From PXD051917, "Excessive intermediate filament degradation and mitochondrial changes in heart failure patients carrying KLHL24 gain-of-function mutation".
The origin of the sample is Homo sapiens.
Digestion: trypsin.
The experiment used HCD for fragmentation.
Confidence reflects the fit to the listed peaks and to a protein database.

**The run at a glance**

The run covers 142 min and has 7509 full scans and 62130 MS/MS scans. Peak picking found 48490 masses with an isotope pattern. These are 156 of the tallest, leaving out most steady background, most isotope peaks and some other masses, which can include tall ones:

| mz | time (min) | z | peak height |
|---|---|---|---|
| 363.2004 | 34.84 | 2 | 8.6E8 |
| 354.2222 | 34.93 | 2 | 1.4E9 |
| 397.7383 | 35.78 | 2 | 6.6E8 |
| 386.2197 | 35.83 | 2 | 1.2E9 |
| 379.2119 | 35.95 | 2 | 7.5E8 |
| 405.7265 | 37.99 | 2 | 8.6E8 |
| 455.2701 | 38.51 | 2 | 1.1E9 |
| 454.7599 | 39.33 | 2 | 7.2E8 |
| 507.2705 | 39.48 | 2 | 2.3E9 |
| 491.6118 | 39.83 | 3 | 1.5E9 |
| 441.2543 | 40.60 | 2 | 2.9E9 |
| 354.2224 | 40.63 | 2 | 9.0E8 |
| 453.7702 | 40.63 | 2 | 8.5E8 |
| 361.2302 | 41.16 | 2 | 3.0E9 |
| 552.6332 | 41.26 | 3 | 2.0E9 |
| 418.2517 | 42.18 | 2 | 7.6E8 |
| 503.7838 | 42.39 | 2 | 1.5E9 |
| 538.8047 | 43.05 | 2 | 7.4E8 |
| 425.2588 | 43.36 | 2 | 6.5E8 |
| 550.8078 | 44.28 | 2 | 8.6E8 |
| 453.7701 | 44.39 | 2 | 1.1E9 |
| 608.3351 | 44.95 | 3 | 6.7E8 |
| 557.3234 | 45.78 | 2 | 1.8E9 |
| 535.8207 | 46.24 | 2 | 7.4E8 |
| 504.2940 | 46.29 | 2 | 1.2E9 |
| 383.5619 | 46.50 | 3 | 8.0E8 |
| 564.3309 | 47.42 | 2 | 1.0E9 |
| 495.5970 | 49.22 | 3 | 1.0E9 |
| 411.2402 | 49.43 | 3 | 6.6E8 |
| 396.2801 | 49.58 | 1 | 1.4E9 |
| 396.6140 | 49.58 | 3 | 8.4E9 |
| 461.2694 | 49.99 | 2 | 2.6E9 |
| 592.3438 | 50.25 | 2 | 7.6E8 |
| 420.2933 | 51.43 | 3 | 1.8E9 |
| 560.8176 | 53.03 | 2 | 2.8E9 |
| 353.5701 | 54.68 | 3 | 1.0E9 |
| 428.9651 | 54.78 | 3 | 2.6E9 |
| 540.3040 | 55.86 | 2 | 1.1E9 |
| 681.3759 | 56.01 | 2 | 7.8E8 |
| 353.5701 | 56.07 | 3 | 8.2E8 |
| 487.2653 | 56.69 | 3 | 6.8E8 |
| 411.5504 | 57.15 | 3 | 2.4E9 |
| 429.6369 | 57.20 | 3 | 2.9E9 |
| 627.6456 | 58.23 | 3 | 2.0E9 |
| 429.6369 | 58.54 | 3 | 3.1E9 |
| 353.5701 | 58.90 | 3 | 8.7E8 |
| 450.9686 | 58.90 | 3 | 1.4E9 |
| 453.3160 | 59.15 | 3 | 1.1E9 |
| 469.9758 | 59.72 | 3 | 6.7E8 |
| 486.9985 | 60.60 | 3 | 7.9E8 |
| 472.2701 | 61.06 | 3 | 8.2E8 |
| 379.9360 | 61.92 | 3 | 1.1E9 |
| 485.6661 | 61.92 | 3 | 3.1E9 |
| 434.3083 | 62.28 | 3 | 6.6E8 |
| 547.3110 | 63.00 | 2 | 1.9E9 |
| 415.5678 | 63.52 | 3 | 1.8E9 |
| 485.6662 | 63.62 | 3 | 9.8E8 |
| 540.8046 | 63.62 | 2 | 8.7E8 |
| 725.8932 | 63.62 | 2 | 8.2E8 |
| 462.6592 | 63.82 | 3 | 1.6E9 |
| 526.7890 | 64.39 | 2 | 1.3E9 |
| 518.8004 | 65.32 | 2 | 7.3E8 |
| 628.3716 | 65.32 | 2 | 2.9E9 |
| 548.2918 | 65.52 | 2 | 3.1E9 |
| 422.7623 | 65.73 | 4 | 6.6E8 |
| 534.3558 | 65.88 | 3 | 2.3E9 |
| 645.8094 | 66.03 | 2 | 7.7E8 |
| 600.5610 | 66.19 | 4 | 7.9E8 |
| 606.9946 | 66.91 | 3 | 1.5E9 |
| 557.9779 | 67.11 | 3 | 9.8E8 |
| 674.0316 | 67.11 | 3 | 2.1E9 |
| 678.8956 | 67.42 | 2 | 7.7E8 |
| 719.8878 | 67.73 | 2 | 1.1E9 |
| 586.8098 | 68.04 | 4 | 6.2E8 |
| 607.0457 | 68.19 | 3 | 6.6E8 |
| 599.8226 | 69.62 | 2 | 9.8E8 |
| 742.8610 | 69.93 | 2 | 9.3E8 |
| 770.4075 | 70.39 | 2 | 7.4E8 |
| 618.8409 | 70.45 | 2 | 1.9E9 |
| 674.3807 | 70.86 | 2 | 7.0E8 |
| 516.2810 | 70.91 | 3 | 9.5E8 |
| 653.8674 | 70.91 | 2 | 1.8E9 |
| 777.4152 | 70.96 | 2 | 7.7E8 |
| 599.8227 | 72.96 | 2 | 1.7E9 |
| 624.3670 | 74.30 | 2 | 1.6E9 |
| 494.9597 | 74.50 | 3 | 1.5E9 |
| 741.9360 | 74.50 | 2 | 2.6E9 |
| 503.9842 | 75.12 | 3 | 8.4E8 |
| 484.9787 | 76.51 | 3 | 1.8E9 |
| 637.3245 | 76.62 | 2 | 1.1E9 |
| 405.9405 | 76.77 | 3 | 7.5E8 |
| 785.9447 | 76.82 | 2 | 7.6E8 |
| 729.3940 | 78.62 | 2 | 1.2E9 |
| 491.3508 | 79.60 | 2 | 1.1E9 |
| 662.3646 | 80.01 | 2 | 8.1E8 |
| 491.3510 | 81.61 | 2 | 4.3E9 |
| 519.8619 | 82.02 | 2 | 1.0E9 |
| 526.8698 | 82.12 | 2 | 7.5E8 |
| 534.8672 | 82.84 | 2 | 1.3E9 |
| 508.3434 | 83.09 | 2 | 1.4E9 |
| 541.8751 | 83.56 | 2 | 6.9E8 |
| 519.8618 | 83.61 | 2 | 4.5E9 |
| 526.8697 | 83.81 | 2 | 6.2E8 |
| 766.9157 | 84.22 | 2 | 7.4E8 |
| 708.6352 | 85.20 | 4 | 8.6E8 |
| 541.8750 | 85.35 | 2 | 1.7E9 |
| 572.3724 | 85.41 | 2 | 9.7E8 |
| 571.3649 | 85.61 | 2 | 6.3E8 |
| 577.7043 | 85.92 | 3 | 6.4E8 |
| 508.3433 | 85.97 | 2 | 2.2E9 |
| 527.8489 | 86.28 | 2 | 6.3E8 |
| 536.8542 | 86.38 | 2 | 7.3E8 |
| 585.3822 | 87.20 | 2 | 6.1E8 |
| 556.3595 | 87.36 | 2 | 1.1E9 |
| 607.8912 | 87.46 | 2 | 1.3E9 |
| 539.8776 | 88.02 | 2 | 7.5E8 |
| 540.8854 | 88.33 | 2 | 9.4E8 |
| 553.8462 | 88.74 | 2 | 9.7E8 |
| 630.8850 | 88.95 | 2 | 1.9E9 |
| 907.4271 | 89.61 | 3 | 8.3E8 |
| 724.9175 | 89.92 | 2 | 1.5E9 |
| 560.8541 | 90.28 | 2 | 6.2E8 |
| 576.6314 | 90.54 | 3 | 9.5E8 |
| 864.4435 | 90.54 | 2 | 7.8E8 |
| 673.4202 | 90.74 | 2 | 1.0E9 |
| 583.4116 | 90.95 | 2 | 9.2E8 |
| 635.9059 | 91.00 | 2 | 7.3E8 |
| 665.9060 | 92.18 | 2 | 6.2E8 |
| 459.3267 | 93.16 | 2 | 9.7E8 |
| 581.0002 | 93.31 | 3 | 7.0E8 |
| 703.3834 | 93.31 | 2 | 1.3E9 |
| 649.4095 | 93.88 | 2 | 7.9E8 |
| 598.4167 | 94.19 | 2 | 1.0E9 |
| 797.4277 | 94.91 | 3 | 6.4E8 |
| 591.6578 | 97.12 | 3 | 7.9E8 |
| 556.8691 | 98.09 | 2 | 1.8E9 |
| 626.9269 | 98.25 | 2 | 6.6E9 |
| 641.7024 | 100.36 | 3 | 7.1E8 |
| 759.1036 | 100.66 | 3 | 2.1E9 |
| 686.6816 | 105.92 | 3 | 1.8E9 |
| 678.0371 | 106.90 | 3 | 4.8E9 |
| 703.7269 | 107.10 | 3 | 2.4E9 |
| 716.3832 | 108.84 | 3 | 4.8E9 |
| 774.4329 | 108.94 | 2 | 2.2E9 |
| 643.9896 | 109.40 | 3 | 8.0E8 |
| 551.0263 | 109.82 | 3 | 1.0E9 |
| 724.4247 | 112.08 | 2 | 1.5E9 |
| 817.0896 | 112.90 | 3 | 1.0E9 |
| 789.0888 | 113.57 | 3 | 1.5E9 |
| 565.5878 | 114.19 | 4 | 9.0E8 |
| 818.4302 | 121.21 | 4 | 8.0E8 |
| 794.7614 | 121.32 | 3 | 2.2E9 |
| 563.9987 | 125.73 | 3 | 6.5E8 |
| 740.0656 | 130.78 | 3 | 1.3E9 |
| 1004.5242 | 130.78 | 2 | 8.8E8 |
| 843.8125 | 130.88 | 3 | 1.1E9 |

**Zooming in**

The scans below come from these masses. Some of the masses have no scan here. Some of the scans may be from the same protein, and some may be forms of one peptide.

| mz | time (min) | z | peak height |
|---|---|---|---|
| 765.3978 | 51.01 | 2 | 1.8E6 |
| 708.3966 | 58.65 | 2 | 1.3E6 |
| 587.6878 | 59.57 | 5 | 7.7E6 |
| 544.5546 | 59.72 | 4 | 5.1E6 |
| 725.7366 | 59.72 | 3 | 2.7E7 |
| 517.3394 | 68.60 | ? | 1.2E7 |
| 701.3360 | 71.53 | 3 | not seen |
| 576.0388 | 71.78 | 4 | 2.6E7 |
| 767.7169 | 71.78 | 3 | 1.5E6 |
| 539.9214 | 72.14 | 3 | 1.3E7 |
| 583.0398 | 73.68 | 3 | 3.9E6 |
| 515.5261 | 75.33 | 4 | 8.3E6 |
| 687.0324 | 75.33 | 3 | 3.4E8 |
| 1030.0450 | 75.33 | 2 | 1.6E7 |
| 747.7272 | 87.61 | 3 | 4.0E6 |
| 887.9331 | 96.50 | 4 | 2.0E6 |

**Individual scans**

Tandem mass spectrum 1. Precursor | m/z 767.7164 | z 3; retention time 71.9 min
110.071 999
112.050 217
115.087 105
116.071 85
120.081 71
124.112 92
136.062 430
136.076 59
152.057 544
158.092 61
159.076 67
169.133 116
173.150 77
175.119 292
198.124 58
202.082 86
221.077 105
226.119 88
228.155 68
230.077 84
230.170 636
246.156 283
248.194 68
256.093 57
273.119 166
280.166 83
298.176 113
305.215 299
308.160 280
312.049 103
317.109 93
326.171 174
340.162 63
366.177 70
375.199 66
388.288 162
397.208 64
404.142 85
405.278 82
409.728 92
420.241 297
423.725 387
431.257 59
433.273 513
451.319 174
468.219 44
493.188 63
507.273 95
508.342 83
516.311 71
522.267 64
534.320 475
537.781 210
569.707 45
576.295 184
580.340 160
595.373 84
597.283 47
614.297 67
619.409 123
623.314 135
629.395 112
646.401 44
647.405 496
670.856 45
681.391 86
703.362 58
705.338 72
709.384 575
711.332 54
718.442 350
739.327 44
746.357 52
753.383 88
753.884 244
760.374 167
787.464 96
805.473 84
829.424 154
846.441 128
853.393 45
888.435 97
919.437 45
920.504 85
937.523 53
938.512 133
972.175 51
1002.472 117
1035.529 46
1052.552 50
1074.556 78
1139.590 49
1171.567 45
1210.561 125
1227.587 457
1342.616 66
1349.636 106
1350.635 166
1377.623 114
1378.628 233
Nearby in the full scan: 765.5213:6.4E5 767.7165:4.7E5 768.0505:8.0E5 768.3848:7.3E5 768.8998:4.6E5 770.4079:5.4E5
Best hit: [TMTpro]-QFEHLDPQNQHTFEAR
How sure: 0.99
Ion assignments: 110.071 imm(H) | 120.081 imm(F) | 158.092 y1-NH3 | 175.119 y1 | 246.156 y2 | 305.215 whole tag | 326.171 int LDP | 340.162 int PQN | 366.177 int HLD | 375.199 y3 | 405.278 a1 | 423.725 b4^2 | 433.273 b1 | 468.219 int PQNQ | 522.267 y4 | 537.781 b6^2 | 580.340 b2 | 614.297 y10^2 | 623.314 y5 | 681.391 a3 | 709.384 b3 | 760.374 y6 | 846.441 b4 | 888.435 y7 | 1002.472 y8 | 1074.556 b6 | 1210.561 y10-NH3 | 1227.587 y10 | 1342.616 y11

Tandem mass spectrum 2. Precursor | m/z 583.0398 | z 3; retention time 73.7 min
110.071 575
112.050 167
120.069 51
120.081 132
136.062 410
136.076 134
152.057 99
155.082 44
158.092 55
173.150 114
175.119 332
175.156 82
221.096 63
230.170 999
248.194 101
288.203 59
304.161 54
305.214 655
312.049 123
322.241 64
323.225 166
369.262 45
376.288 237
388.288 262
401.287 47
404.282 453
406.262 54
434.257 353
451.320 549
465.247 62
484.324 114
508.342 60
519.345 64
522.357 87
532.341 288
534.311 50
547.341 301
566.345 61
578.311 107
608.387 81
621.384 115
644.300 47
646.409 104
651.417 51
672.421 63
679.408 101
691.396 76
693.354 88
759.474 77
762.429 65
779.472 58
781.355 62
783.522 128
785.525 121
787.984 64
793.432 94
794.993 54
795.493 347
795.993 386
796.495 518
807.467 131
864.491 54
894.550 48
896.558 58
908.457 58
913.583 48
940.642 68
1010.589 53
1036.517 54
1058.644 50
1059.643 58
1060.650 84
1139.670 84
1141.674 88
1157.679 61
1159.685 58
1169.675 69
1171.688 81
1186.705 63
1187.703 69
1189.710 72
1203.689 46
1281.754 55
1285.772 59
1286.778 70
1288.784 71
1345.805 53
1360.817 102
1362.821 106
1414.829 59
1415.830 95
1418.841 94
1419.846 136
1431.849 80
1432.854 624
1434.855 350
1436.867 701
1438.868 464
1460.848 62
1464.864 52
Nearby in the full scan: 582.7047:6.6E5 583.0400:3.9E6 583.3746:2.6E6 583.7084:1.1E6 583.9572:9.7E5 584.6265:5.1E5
Best hit: [TMTpro]-VQFQGK[TMTpro]K[TMTpro]
How sure: 0.90
Ion assignments: 120.081 imm(F) | 305.214 whole tag | 376.288 a1 | 404.282 b1 | 451.320 y1 | 532.341 b2 | 608.387 y5^2 | 651.417 a3 | 672.421 y6^2 | 679.408 b3 | 779.472 a4 | 807.467 b4 | 864.491 b5 | 940.642 y3

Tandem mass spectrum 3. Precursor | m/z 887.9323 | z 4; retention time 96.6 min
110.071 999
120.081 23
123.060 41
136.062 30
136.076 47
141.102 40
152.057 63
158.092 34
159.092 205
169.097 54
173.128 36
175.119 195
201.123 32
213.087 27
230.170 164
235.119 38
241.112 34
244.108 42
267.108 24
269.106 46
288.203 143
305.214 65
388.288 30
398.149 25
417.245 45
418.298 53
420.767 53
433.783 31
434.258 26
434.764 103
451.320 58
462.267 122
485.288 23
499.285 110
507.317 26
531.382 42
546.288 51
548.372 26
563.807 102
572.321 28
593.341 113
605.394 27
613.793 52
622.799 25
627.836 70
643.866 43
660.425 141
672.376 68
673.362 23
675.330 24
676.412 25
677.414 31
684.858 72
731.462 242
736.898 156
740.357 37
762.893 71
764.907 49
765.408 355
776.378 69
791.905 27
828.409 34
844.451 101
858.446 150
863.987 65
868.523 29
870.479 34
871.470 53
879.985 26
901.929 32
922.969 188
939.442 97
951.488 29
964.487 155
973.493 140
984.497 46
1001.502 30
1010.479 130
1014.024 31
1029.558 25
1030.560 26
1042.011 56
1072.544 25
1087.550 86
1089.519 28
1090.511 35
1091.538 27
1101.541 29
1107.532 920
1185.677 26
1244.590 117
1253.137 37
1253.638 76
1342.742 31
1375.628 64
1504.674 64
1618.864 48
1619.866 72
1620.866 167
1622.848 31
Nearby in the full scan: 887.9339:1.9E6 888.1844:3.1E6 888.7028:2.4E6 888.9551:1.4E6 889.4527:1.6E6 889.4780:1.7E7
Best hit: [TMTpro]-K[TMTpro]EFGDTGEGWETVEMHPAYTEEELR
How sure: 0.99
Ion assignments: 110.071 imm(H) | 120.081 imm(F) | 136.076 imm(Y) | 141.102 int PA-CO | 158.092 y1-NH3 | 159.092 imm(W) | 169.097 int PA | 173.128 int TV-CO | 175.119 y1 | 201.123 int TV | 235.119 int HP | 241.112 int MH-CO | 244.108 int GW | 269.106 int MH | 288.203 y2 | 305.214 whole tag | 398.149 int EMH | 417.245 y3 | 433.783 b2^2 | 507.317 b3^2 | 546.288 y4 | 593.341 b5^2 | 613.793 y10-H2O^2 | 622.799 y10^2 | 643.866 b6^2 | 672.376 b7^2 | 675.330 y5 | 736.898 b8^2 | 765.408 b9^2 | 776.378 y6 | 858.446 b10^2 | 922.969 b11^2 | 939.442 y7 | 964.487 b12-H2O^2 | 973.493 b12^2 | 1010.479 y8 | 1014.024 b13-H2O^2 | 1087.550 b14^2 | 1089.519 y9-H2O | 1090.511 y9-NH3 | 1107.532 y9 | 1185.677 b5 | 1244.590 y10 | 1375.628 y11 | 1504.674 y12

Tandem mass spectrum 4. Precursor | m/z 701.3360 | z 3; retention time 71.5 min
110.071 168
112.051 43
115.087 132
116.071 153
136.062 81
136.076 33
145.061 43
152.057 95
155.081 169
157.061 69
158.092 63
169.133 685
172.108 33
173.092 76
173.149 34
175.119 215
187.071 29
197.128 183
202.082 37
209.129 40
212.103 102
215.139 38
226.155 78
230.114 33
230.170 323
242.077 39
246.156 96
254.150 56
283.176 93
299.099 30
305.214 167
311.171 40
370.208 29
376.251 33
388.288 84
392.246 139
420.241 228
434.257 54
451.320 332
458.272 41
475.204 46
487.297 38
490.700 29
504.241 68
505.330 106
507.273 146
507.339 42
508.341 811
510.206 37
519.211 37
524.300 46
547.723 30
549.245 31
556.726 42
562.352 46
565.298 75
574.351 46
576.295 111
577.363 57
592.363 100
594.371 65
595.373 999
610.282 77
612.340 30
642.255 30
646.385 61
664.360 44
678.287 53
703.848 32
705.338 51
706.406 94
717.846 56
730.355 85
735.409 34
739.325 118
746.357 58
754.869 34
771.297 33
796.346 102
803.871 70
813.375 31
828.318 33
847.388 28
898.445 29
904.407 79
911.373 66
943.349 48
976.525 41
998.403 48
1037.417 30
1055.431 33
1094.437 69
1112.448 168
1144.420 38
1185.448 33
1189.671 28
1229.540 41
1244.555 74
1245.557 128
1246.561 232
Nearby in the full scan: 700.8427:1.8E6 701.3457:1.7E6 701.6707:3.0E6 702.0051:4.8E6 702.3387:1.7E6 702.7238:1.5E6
Best hit: not identified

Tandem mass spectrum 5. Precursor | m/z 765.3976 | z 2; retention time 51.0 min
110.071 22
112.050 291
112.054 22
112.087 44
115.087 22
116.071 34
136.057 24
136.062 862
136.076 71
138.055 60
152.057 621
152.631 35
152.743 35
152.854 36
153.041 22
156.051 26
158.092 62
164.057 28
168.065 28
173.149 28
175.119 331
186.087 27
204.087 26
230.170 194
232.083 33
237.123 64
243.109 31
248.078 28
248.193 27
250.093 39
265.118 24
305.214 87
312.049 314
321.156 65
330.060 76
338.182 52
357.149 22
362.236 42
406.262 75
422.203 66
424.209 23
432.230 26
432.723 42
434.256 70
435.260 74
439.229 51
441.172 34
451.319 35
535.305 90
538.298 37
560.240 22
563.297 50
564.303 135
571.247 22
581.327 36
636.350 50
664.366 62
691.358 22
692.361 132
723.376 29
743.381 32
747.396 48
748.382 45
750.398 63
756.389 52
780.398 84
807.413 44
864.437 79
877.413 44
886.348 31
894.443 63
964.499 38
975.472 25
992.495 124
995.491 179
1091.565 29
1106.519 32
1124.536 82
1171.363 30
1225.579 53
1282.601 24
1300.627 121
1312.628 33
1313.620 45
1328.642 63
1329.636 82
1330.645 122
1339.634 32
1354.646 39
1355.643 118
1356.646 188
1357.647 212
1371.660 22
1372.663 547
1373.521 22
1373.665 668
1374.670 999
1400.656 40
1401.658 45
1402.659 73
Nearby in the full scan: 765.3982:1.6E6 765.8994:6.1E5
Best hit: [TMTpro]-TETNGGQVTYR
How sure: 0.99
Ion assignments: 112.087 imm(R-NH3) | 136.076 imm(Y) | 158.092 y1-NH3 | 175.119 y1 | 305.214 whole tag | 321.156 y2-NH3 | 338.182 y2 | 406.262 b1 | 422.203 y3-NH3 | 439.229 y3 | 535.305 b2 | 538.298 y4 | 636.350 b3 | 723.376 y6 | 750.398 b4 | 756.389 p-H2O^2 | 780.398 y7 | 807.413 b5 | 864.437 b6 | 877.413 y8-NH3 | 894.443 y8 | 964.499 a7 | 975.472 b7-NH3 | 992.495 b7 | 995.491 y9 | 1091.565 b8 | 1106.519 y10-H2O | 1124.536 y10

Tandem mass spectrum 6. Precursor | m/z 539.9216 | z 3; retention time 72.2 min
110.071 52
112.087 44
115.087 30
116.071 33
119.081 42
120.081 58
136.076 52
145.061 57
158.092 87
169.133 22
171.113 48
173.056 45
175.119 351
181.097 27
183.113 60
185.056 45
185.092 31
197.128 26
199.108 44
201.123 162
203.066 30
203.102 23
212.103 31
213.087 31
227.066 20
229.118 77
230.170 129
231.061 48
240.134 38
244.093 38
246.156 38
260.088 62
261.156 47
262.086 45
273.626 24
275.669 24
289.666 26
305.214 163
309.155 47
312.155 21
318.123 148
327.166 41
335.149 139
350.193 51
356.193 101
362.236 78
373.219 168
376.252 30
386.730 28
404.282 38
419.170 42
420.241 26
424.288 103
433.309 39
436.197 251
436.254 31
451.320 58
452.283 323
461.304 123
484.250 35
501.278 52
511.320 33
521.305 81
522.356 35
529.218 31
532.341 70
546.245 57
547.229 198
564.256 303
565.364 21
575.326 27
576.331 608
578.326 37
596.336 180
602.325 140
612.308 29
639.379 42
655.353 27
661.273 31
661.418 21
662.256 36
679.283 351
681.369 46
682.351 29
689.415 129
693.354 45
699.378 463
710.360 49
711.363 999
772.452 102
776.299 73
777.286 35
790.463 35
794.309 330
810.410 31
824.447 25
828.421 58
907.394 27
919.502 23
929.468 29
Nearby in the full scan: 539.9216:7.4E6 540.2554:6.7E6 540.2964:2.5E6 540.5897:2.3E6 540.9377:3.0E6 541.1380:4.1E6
Best hit: [TMTpro]-FSGDLDDQTC[Carbamidomethyl]R
How sure: 0.99
Ion assignments: 112.087 imm(R-NH3) | 120.081 imm(F) | 145.061 int SG | 158.092 y1-NH3 | 173.056 int GD | 175.119 y1 | 201.123 int DL-CO | 203.066 int DD-CO | 229.118 int DL | 231.061 int DD | 244.093 int DQ | 260.088 int SGD | 262.086 int TC[Carbamidomethyl] | 273.626 y4-H2O^2 | 305.214 whole tag | 318.123 y2-NH3 | 335.149 y2 | 419.170 y3-NH3 | 424.288 a1 | 436.197 y3 | 452.283 b1 | 511.320 a2 | 521.305 b2-H2O | 546.245 y4-H2O | 547.229 y4-NH3 | 564.256 y4 | 578.326 b3-H2O | 596.336 b3 | 661.273 y5-H2O | 662.256 y5-NH3 | 679.283 y5 | 693.354 b4-H2O | 711.363 b4 | 776.299 y6-H2O | 777.286 y6-NH3 | 794.309 y6 | 824.447 b5 | 907.394 y7

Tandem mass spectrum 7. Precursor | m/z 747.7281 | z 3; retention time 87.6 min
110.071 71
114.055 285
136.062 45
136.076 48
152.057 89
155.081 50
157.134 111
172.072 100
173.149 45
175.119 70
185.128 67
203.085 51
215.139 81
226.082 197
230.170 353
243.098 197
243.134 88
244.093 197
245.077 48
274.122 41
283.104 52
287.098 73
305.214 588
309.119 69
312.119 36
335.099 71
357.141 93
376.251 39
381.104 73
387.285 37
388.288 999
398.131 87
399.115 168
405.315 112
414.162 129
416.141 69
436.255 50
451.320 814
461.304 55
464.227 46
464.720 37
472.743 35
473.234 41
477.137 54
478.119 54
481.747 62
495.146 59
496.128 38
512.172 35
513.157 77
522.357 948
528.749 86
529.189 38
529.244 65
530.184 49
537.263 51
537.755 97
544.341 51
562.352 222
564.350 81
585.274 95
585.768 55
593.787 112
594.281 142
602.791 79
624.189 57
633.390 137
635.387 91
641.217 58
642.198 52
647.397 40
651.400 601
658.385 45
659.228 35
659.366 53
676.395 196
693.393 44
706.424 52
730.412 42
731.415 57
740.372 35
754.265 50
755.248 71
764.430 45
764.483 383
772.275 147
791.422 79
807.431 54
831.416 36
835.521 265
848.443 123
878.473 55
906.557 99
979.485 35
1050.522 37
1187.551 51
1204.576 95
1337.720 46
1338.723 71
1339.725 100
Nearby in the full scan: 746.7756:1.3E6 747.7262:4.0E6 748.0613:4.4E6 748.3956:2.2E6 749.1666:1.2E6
Best hit: [Acetyl]-AENGDNEK[TMTpro]MAALEAK[TMTpro]
How sure: 0.99
Ion assignments: 114.055 b1 | 243.098 b2 | 274.122 int MAA | 287.098 int NGD | 305.214 whole tag | 357.141 b3 | 414.162 b4 | 416.141 int ENGD | 451.320 y1 | 522.357 y2 | 529.189 b5 | 593.787 b8-H2O^2 | 594.281 b8-NH3^2 | 602.791 b8^2 | 633.390 y3-H2O | 635.387 int K[TMTpro]MA | 651.400 y3 | 658.385 int NEK[TMTpro]-H2O | 676.395 int NEK[TMTpro] | 693.393 int EK[TMTpro]M | 706.424 int K[TMTpro]MAA | 754.265 b7-H2O | 755.248 b7-NH3 | 764.430 int EK[TMTpro]MA | 764.483 y4 | 772.275 b7 | 791.422 int DNEK[TMTpro] | 807.431 int NEK[TMTpro]M | 835.521 y5 | 906.557 y6 | 1187.551 b8-NH3 | 1204.576 b8

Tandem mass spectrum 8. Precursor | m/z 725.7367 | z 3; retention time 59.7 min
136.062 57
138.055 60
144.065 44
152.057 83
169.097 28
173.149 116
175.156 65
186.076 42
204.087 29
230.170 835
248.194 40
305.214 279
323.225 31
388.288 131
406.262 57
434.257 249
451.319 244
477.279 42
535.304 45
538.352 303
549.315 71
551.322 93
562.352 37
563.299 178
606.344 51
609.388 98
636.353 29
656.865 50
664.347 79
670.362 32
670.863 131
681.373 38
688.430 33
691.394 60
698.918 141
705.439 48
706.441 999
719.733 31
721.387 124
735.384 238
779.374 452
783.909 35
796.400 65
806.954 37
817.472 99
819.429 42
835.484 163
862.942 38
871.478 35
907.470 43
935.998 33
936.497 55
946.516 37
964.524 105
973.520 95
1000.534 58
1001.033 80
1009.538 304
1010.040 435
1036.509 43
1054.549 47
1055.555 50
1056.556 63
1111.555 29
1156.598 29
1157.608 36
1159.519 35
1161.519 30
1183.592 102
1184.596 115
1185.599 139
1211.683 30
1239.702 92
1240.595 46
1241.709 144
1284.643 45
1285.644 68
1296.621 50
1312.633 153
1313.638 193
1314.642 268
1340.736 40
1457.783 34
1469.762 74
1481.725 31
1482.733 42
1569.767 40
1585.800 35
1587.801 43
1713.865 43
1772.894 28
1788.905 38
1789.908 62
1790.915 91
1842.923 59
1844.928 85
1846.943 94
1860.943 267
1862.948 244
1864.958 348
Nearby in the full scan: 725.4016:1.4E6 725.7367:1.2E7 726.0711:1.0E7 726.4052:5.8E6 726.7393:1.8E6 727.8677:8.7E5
Best hit: [TMTpro]-EETDK[TMTpro]EEPASK[TMTpro]
How sure: 0.99
Ion assignments: 305.214 whole tag | 406.262 a1 | 434.257 b1 | 451.319 y1 | 535.304 a2 | 538.352 y2 | 563.299 b2 | 606.344 b5^2 | 609.388 y3 | 636.353 a3 | 664.347 b3 | 670.863 b6^2 | 688.430 y4-H2O | 691.394 int K[TMTpro]EE | 698.918 y7^2 | 706.441 y4 | 719.733 p-H2O^3 | 735.384 b7^2 | 779.374 b4 | 783.909 b8^2 | 806.954 y9^2 | 817.472 y5-H2O | 819.429 b9^2 | 835.484 y5 | 862.942 b10^2 | 871.478 y10^2 | 946.516 y6-H2O | 964.524 y6 | 1211.683 b5 | 1469.762 b7

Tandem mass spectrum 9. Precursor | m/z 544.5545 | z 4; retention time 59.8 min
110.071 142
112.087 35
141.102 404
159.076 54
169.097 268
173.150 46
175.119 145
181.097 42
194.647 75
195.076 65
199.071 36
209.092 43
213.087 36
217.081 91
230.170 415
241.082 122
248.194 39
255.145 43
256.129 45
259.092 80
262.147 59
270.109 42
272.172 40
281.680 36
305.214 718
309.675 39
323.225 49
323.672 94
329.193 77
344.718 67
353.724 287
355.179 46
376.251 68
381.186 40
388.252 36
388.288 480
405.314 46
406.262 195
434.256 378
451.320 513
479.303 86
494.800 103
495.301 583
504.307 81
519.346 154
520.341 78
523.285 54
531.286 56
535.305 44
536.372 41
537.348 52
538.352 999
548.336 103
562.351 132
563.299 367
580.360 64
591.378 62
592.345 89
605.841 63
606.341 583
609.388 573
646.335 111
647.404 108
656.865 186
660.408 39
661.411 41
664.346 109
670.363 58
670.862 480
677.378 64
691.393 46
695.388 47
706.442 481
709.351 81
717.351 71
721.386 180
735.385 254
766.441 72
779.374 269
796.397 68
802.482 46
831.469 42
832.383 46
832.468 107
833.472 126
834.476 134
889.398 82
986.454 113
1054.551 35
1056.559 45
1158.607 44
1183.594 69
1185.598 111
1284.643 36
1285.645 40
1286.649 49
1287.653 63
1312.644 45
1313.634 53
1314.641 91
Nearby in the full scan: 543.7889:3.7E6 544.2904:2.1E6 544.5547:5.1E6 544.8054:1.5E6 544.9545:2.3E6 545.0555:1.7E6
The same neutral mass as scan 8, at another charge and at about the same time. The peaks in common include that scan's b4, b5^2, b6^2, b7^2, y1, y2, y3 and y4.
Best hit: [TMTpro]-EETDK[TMTpro]EEPASK[TMTpro]
How sure: 0.99
Ion assignments: 141.102 int PA-CO | 159.076 int AS | 169.097 int PA | 199.071 int TD-H2O | 217.081 int TD | 241.082 int EE-H2O | 256.129 int PAS | 259.092 int EE | 305.214 whole tag | 344.718 y4-H2O^2 | 353.724 y4^2 | 406.262 a1 | 434.256 b1 | 451.320 y1 | 520.341 y2-H2O | 535.305 a2 | 538.352 y2 | 548.336 int DK[TMTpro] | 562.351 int K[TMTpro]E | 563.299 b2 | 591.378 y3-H2O | 606.341 b5^2 | 609.388 y3 | 646.335 b3-H2O | 664.346 b3 | 670.862 b6^2 | 677.378 int DK[TMTpro]E | 691.393 int K[TMTpro]EE | 706.442 y4 | 735.385 b7^2 | 779.374 b4

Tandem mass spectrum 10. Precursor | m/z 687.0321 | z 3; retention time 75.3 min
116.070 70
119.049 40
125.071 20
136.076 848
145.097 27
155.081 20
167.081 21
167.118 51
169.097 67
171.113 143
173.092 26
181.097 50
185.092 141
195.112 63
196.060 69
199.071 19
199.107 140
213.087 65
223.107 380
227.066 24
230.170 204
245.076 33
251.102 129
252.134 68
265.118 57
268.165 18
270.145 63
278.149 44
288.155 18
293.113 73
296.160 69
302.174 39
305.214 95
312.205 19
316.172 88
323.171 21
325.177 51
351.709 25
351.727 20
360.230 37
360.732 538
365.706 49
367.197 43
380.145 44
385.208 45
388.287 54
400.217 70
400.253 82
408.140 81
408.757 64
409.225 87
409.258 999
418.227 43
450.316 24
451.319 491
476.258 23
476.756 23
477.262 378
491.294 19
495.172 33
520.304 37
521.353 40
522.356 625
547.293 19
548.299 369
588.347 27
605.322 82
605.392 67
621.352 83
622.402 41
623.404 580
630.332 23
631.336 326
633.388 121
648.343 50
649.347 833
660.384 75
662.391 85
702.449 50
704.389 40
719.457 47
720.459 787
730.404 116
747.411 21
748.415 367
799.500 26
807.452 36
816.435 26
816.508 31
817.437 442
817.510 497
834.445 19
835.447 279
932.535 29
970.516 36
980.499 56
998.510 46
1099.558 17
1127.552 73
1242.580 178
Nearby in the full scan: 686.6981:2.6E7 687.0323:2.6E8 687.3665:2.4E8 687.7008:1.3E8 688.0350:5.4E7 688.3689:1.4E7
Best hit: [TMTpro]-GDATVSYEDPPTAK[TMTpro]
How sure: 0.99
Ion assignments: 136.076 imm(Y) | 145.097 int AT-CO | 155.081 int AT-H2O | 167.118 int PP-CO | 171.113 int PT-CO | 173.092 int AT | 181.097 int PT-H2O | 185.092 int DP-CO | 195.112 int PP | 199.107 int PT | 213.087 int DP | 223.107 int SY-CO | 227.066 int ED-H2O | 245.076 int ED | 251.102 int SY | 252.134 int PTA-H2O | 265.118 int YE-CO | 270.145 int PTA | 278.149 int PPT-H2O | 288.155 int TVS | 293.113 int YE | 296.160 int PPT | 305.214 whole tag | 312.205 y3^2 | 351.727 y4-H2O^2 | 360.732 y4^2 | 367.197 int PPTA | 380.145 int SYE | 400.253 y5-H2O^2 | 408.140 int YED | 409.258 y5^2 | 451.319 y1 | 477.262 b2 | 495.172 int SYED | 520.304 a3 | 522.356 y2 | 548.299 b3 | 605.392 y3-H2O | 621.352 a4 | 623.404 y3 | 631.336 b4-H2O | 649.347 b4 | 702.449 y4-H2O | 720.459 y4 | 730.404 b5-H2O | 748.415 b5 | 799.500 y5-H2O | 807.452 a6 | 817.437 b6-H2O | 817.510 y5 | 835.447 b6 | 932.535 y6 | 970.516 a7 | 980.499 b7-H2O | 998.510 b7 | 1099.558 a8 | 1127.552 b8 | 1242.580 b9

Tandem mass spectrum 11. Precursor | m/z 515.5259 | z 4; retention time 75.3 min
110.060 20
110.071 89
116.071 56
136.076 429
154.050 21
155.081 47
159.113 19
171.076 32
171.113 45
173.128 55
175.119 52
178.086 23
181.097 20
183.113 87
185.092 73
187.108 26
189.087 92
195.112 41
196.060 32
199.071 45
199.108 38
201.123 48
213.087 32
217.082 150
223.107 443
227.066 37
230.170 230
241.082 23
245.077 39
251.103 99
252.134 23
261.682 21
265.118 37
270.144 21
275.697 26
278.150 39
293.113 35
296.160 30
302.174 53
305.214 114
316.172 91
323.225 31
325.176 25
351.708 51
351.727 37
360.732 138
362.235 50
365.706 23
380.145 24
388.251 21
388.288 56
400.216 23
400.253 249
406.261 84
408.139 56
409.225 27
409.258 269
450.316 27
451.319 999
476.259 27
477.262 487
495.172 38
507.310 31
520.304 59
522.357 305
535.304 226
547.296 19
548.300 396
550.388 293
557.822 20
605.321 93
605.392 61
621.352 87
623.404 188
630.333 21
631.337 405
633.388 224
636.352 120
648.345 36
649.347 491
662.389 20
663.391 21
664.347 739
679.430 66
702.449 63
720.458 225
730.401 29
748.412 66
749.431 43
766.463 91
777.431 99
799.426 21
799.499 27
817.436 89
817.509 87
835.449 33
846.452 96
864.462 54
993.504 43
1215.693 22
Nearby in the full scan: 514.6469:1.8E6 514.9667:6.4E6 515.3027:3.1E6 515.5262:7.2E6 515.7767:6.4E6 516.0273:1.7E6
Same neutral mass as scan 10, in a different charge state and at about the same time. Recurring here: scan 10's b6, y1, y2, y3, y4, y4^2, y5 and y5^2.
Best hit: [TMTpro]-GDATVSYEDPPTAK[TMTpro]
How sure: 0.99
Ion assignments: 136.076 imm(Y) | 159.113 int VS-CO | 171.113 int PT-CO | 173.128 int TV-CO | 181.097 int PT-H2O | 183.113 int TV-H2O | 185.092 int DP-CO | 187.108 int VS | 195.112 int PP | 199.108 int PT | 201.123 int TV | 213.087 int DP | 217.082 int ED-CO | 223.107 int SY-CO | 227.066 int ED-H2O | 245.077 int ED | 251.103 int SY | 252.134 int PTA-H2O | 261.682 y2^2 | 265.118 int YE-CO | 270.144 int PTA | 278.150 int PPT-H2O | 293.113 int YE | 296.160 int PPT | 305.214 whole tag | 351.727 y4-H2O^2 | 360.732 y4^2 | 362.235 b1 | 380.145 int SYE | 400.253 y5-H2O^2 | 408.139 int YED | 409.258 y5^2 | 451.319 y1 | 477.262 b2 | 495.172 int SYED | 520.304 a3 | 522.357 y2 | 548.300 b3 | 605.392 y3-H2O | 621.352 a4 | 623.404 y3 | 631.337 b4-H2O | 649.347 b4 | 702.449 y4-H2O | 720.458 y4 | 730.401 b5-H2O | 748.412 b5 | 799.499 y5-H2O | 817.436 b6-H2O | 817.509 y5 | 835.449 b6
Probably mixed in: [TMTpro]-TEEISEVK[TMTpro] (3+, m/z 514.97): 535.304 b2 | 550.388 y2 | 664.347 b3 | 679.430 y3 | 766.463 y4 | 777.431 b4 | 864.462 b5 | 993.504 b6

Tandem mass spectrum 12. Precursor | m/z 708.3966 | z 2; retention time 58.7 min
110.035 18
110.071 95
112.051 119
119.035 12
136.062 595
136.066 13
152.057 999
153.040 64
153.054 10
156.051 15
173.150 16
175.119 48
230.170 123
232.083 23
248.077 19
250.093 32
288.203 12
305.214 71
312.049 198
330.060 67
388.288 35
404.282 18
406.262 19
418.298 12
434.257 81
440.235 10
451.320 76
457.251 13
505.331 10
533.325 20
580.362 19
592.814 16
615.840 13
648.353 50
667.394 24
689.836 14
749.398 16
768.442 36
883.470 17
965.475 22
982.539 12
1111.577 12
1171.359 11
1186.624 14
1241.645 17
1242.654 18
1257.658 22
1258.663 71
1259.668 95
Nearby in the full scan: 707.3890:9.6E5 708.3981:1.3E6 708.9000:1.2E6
Best hit: [TMTpro]-EVDTSEK[TMTpro]
How sure: 0.90
Ion assignments: 305.214 whole tag | 406.262 a1 | 434.257 b1 | 451.320 y1 | 505.331 a2 | 533.325 b2 | 580.362 y2 | 648.353 b3 | 667.394 y3 | 749.398 b4 | 768.442 y4 | 883.470 y5 | 965.475 b6 | 982.539 y6

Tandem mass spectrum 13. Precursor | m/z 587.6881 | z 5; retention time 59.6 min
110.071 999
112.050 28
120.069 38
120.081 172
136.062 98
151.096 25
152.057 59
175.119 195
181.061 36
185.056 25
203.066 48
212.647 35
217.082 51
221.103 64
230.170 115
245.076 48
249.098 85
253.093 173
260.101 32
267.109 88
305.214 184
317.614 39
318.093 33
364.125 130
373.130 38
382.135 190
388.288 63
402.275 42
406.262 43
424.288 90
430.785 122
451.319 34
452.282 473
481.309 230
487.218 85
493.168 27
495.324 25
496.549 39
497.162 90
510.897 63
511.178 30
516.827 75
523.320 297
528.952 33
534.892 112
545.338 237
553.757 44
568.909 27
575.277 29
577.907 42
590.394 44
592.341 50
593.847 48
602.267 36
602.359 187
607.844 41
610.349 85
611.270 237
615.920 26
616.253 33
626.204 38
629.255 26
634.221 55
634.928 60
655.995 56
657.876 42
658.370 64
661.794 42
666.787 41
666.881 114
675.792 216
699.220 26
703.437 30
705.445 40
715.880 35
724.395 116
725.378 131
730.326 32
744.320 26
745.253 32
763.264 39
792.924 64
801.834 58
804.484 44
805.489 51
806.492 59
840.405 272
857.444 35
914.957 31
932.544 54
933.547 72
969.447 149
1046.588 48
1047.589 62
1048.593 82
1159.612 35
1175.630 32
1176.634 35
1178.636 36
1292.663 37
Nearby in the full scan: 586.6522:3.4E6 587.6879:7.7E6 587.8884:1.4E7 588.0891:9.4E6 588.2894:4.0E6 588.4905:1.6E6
Best hit: [TMTpro]-FASDDEHDEHDENGATGPVK[TMTpro]R
How sure: 0.99
Ion assignments: 110.071 imm(H) | 120.081 imm(F) | 175.119 y1 | 185.056 int SD-H2O | 203.066 int SD | 217.082 int DE-CO | 245.076 int DE | 249.098 int EH-H2O | 253.093 int HD | 267.109 int EH | 305.214 whole tag | 318.093 int SDD | 364.125 int DEH-H2O | 382.135 int DEH | 402.275 y4^2 | 424.288 a1 | 430.785 y5^2 | 452.282 b1 | 481.309 y6^2 | 495.324 a2 | 496.549 b10^3 | 497.162 int DDEH | 511.178 int EHDE | 516.827 y7^2 | 523.320 b2 | 528.952 y12^3 | 534.892 b11^3 | 545.338 y8^2 | 553.757 b7^2 | 577.907 b12^3 | 590.394 y2-NH3 | 592.341 b3-H2O | 593.847 y9-NH3^2 | 602.267 b8-H2O^2 | 602.359 y9^2 | 610.349 b3 | 611.270 b8^2 | 615.920 b13^3 | 616.253 b13^3 M+1 | 634.928 b14^3 | 655.995 y15^3 | 657.876 y10-H2O^2 | 658.370 y10-NH3^2 | 666.787 b9-H2O^2 | 666.881 y10^2 | 675.792 b9^2 | 715.880 y11-NH3^2 | 724.395 y11^2 | 725.378 b4 | 744.320 b10^2 | 792.924 y12^2 | 801.834 b11^2 | 840.405 b5 | 857.444 y13^2 | 914.957 y14^2 | 969.447 b6

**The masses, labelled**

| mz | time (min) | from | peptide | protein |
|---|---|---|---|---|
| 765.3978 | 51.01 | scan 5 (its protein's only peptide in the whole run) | [TMTpro]-TETNGGQVTYR | USF2 (rests on one peptide) |
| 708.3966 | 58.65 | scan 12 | [TMTpro]-EVDTSEK[TMTpro] | NUCB1 |
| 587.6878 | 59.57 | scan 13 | [TMTpro]-FASDDEHDEHDENGATGPVK[TMTpro]R | SSB |
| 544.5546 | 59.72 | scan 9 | [TMTpro]-EETDK[TMTpro]EEPASK[TMTpro] | SSB |
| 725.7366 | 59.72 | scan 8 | [TMTpro]-EETDK[TMTpro]EEPASK[TMTpro] | SSB |
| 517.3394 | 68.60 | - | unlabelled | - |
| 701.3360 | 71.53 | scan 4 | unlabelled | - |
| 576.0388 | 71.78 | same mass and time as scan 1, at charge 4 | [TMTpro]-QFEHLDPQNQHTFEAR | NUCB1 |
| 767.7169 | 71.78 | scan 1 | [TMTpro]-QFEHLDPQNQHTFEAR | NUCB1 |
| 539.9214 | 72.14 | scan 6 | [TMTpro]-FSGDLDDQTC[Carbamidomethyl]R | SSB |
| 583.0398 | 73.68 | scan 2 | [TMTpro]-VQFQGK[TMTpro]K[TMTpro] | SSB |
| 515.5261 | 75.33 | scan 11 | [TMTpro]-GDATVSYEDPPTAK[TMTpro] | EWSR1 |
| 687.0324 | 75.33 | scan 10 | [TMTpro]-GDATVSYEDPPTAK[TMTpro] | EWSR1 |
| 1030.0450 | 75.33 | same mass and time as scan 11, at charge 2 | [TMTpro]-GDATVSYEDPPTAK[TMTpro] | EWSR1 |
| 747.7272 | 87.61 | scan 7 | [Acetyl]-AENGDNEK[TMTpro]MAALEAK[TMTpro] | SSB |
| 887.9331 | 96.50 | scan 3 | [TMTpro]-K[TMTpro]EFGDTGEGWETVEMHPAYTEEELR | NUCB1 |

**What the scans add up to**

- Scans 1, 3 and 12: 3 peptides of Nucleobindin-1 (NUCB1, Q02818). These scans cover residues 137-152, 324-348 and 440-446 of its 461 residues.
- Scans 2, 6, 7, 8, 9 and 13: 5 peptides of Lupus La protein (SSB, P05455). These scans cover residues 2-16, 236-246, 355-361, 364-384 and 387-397 of its 408 residues.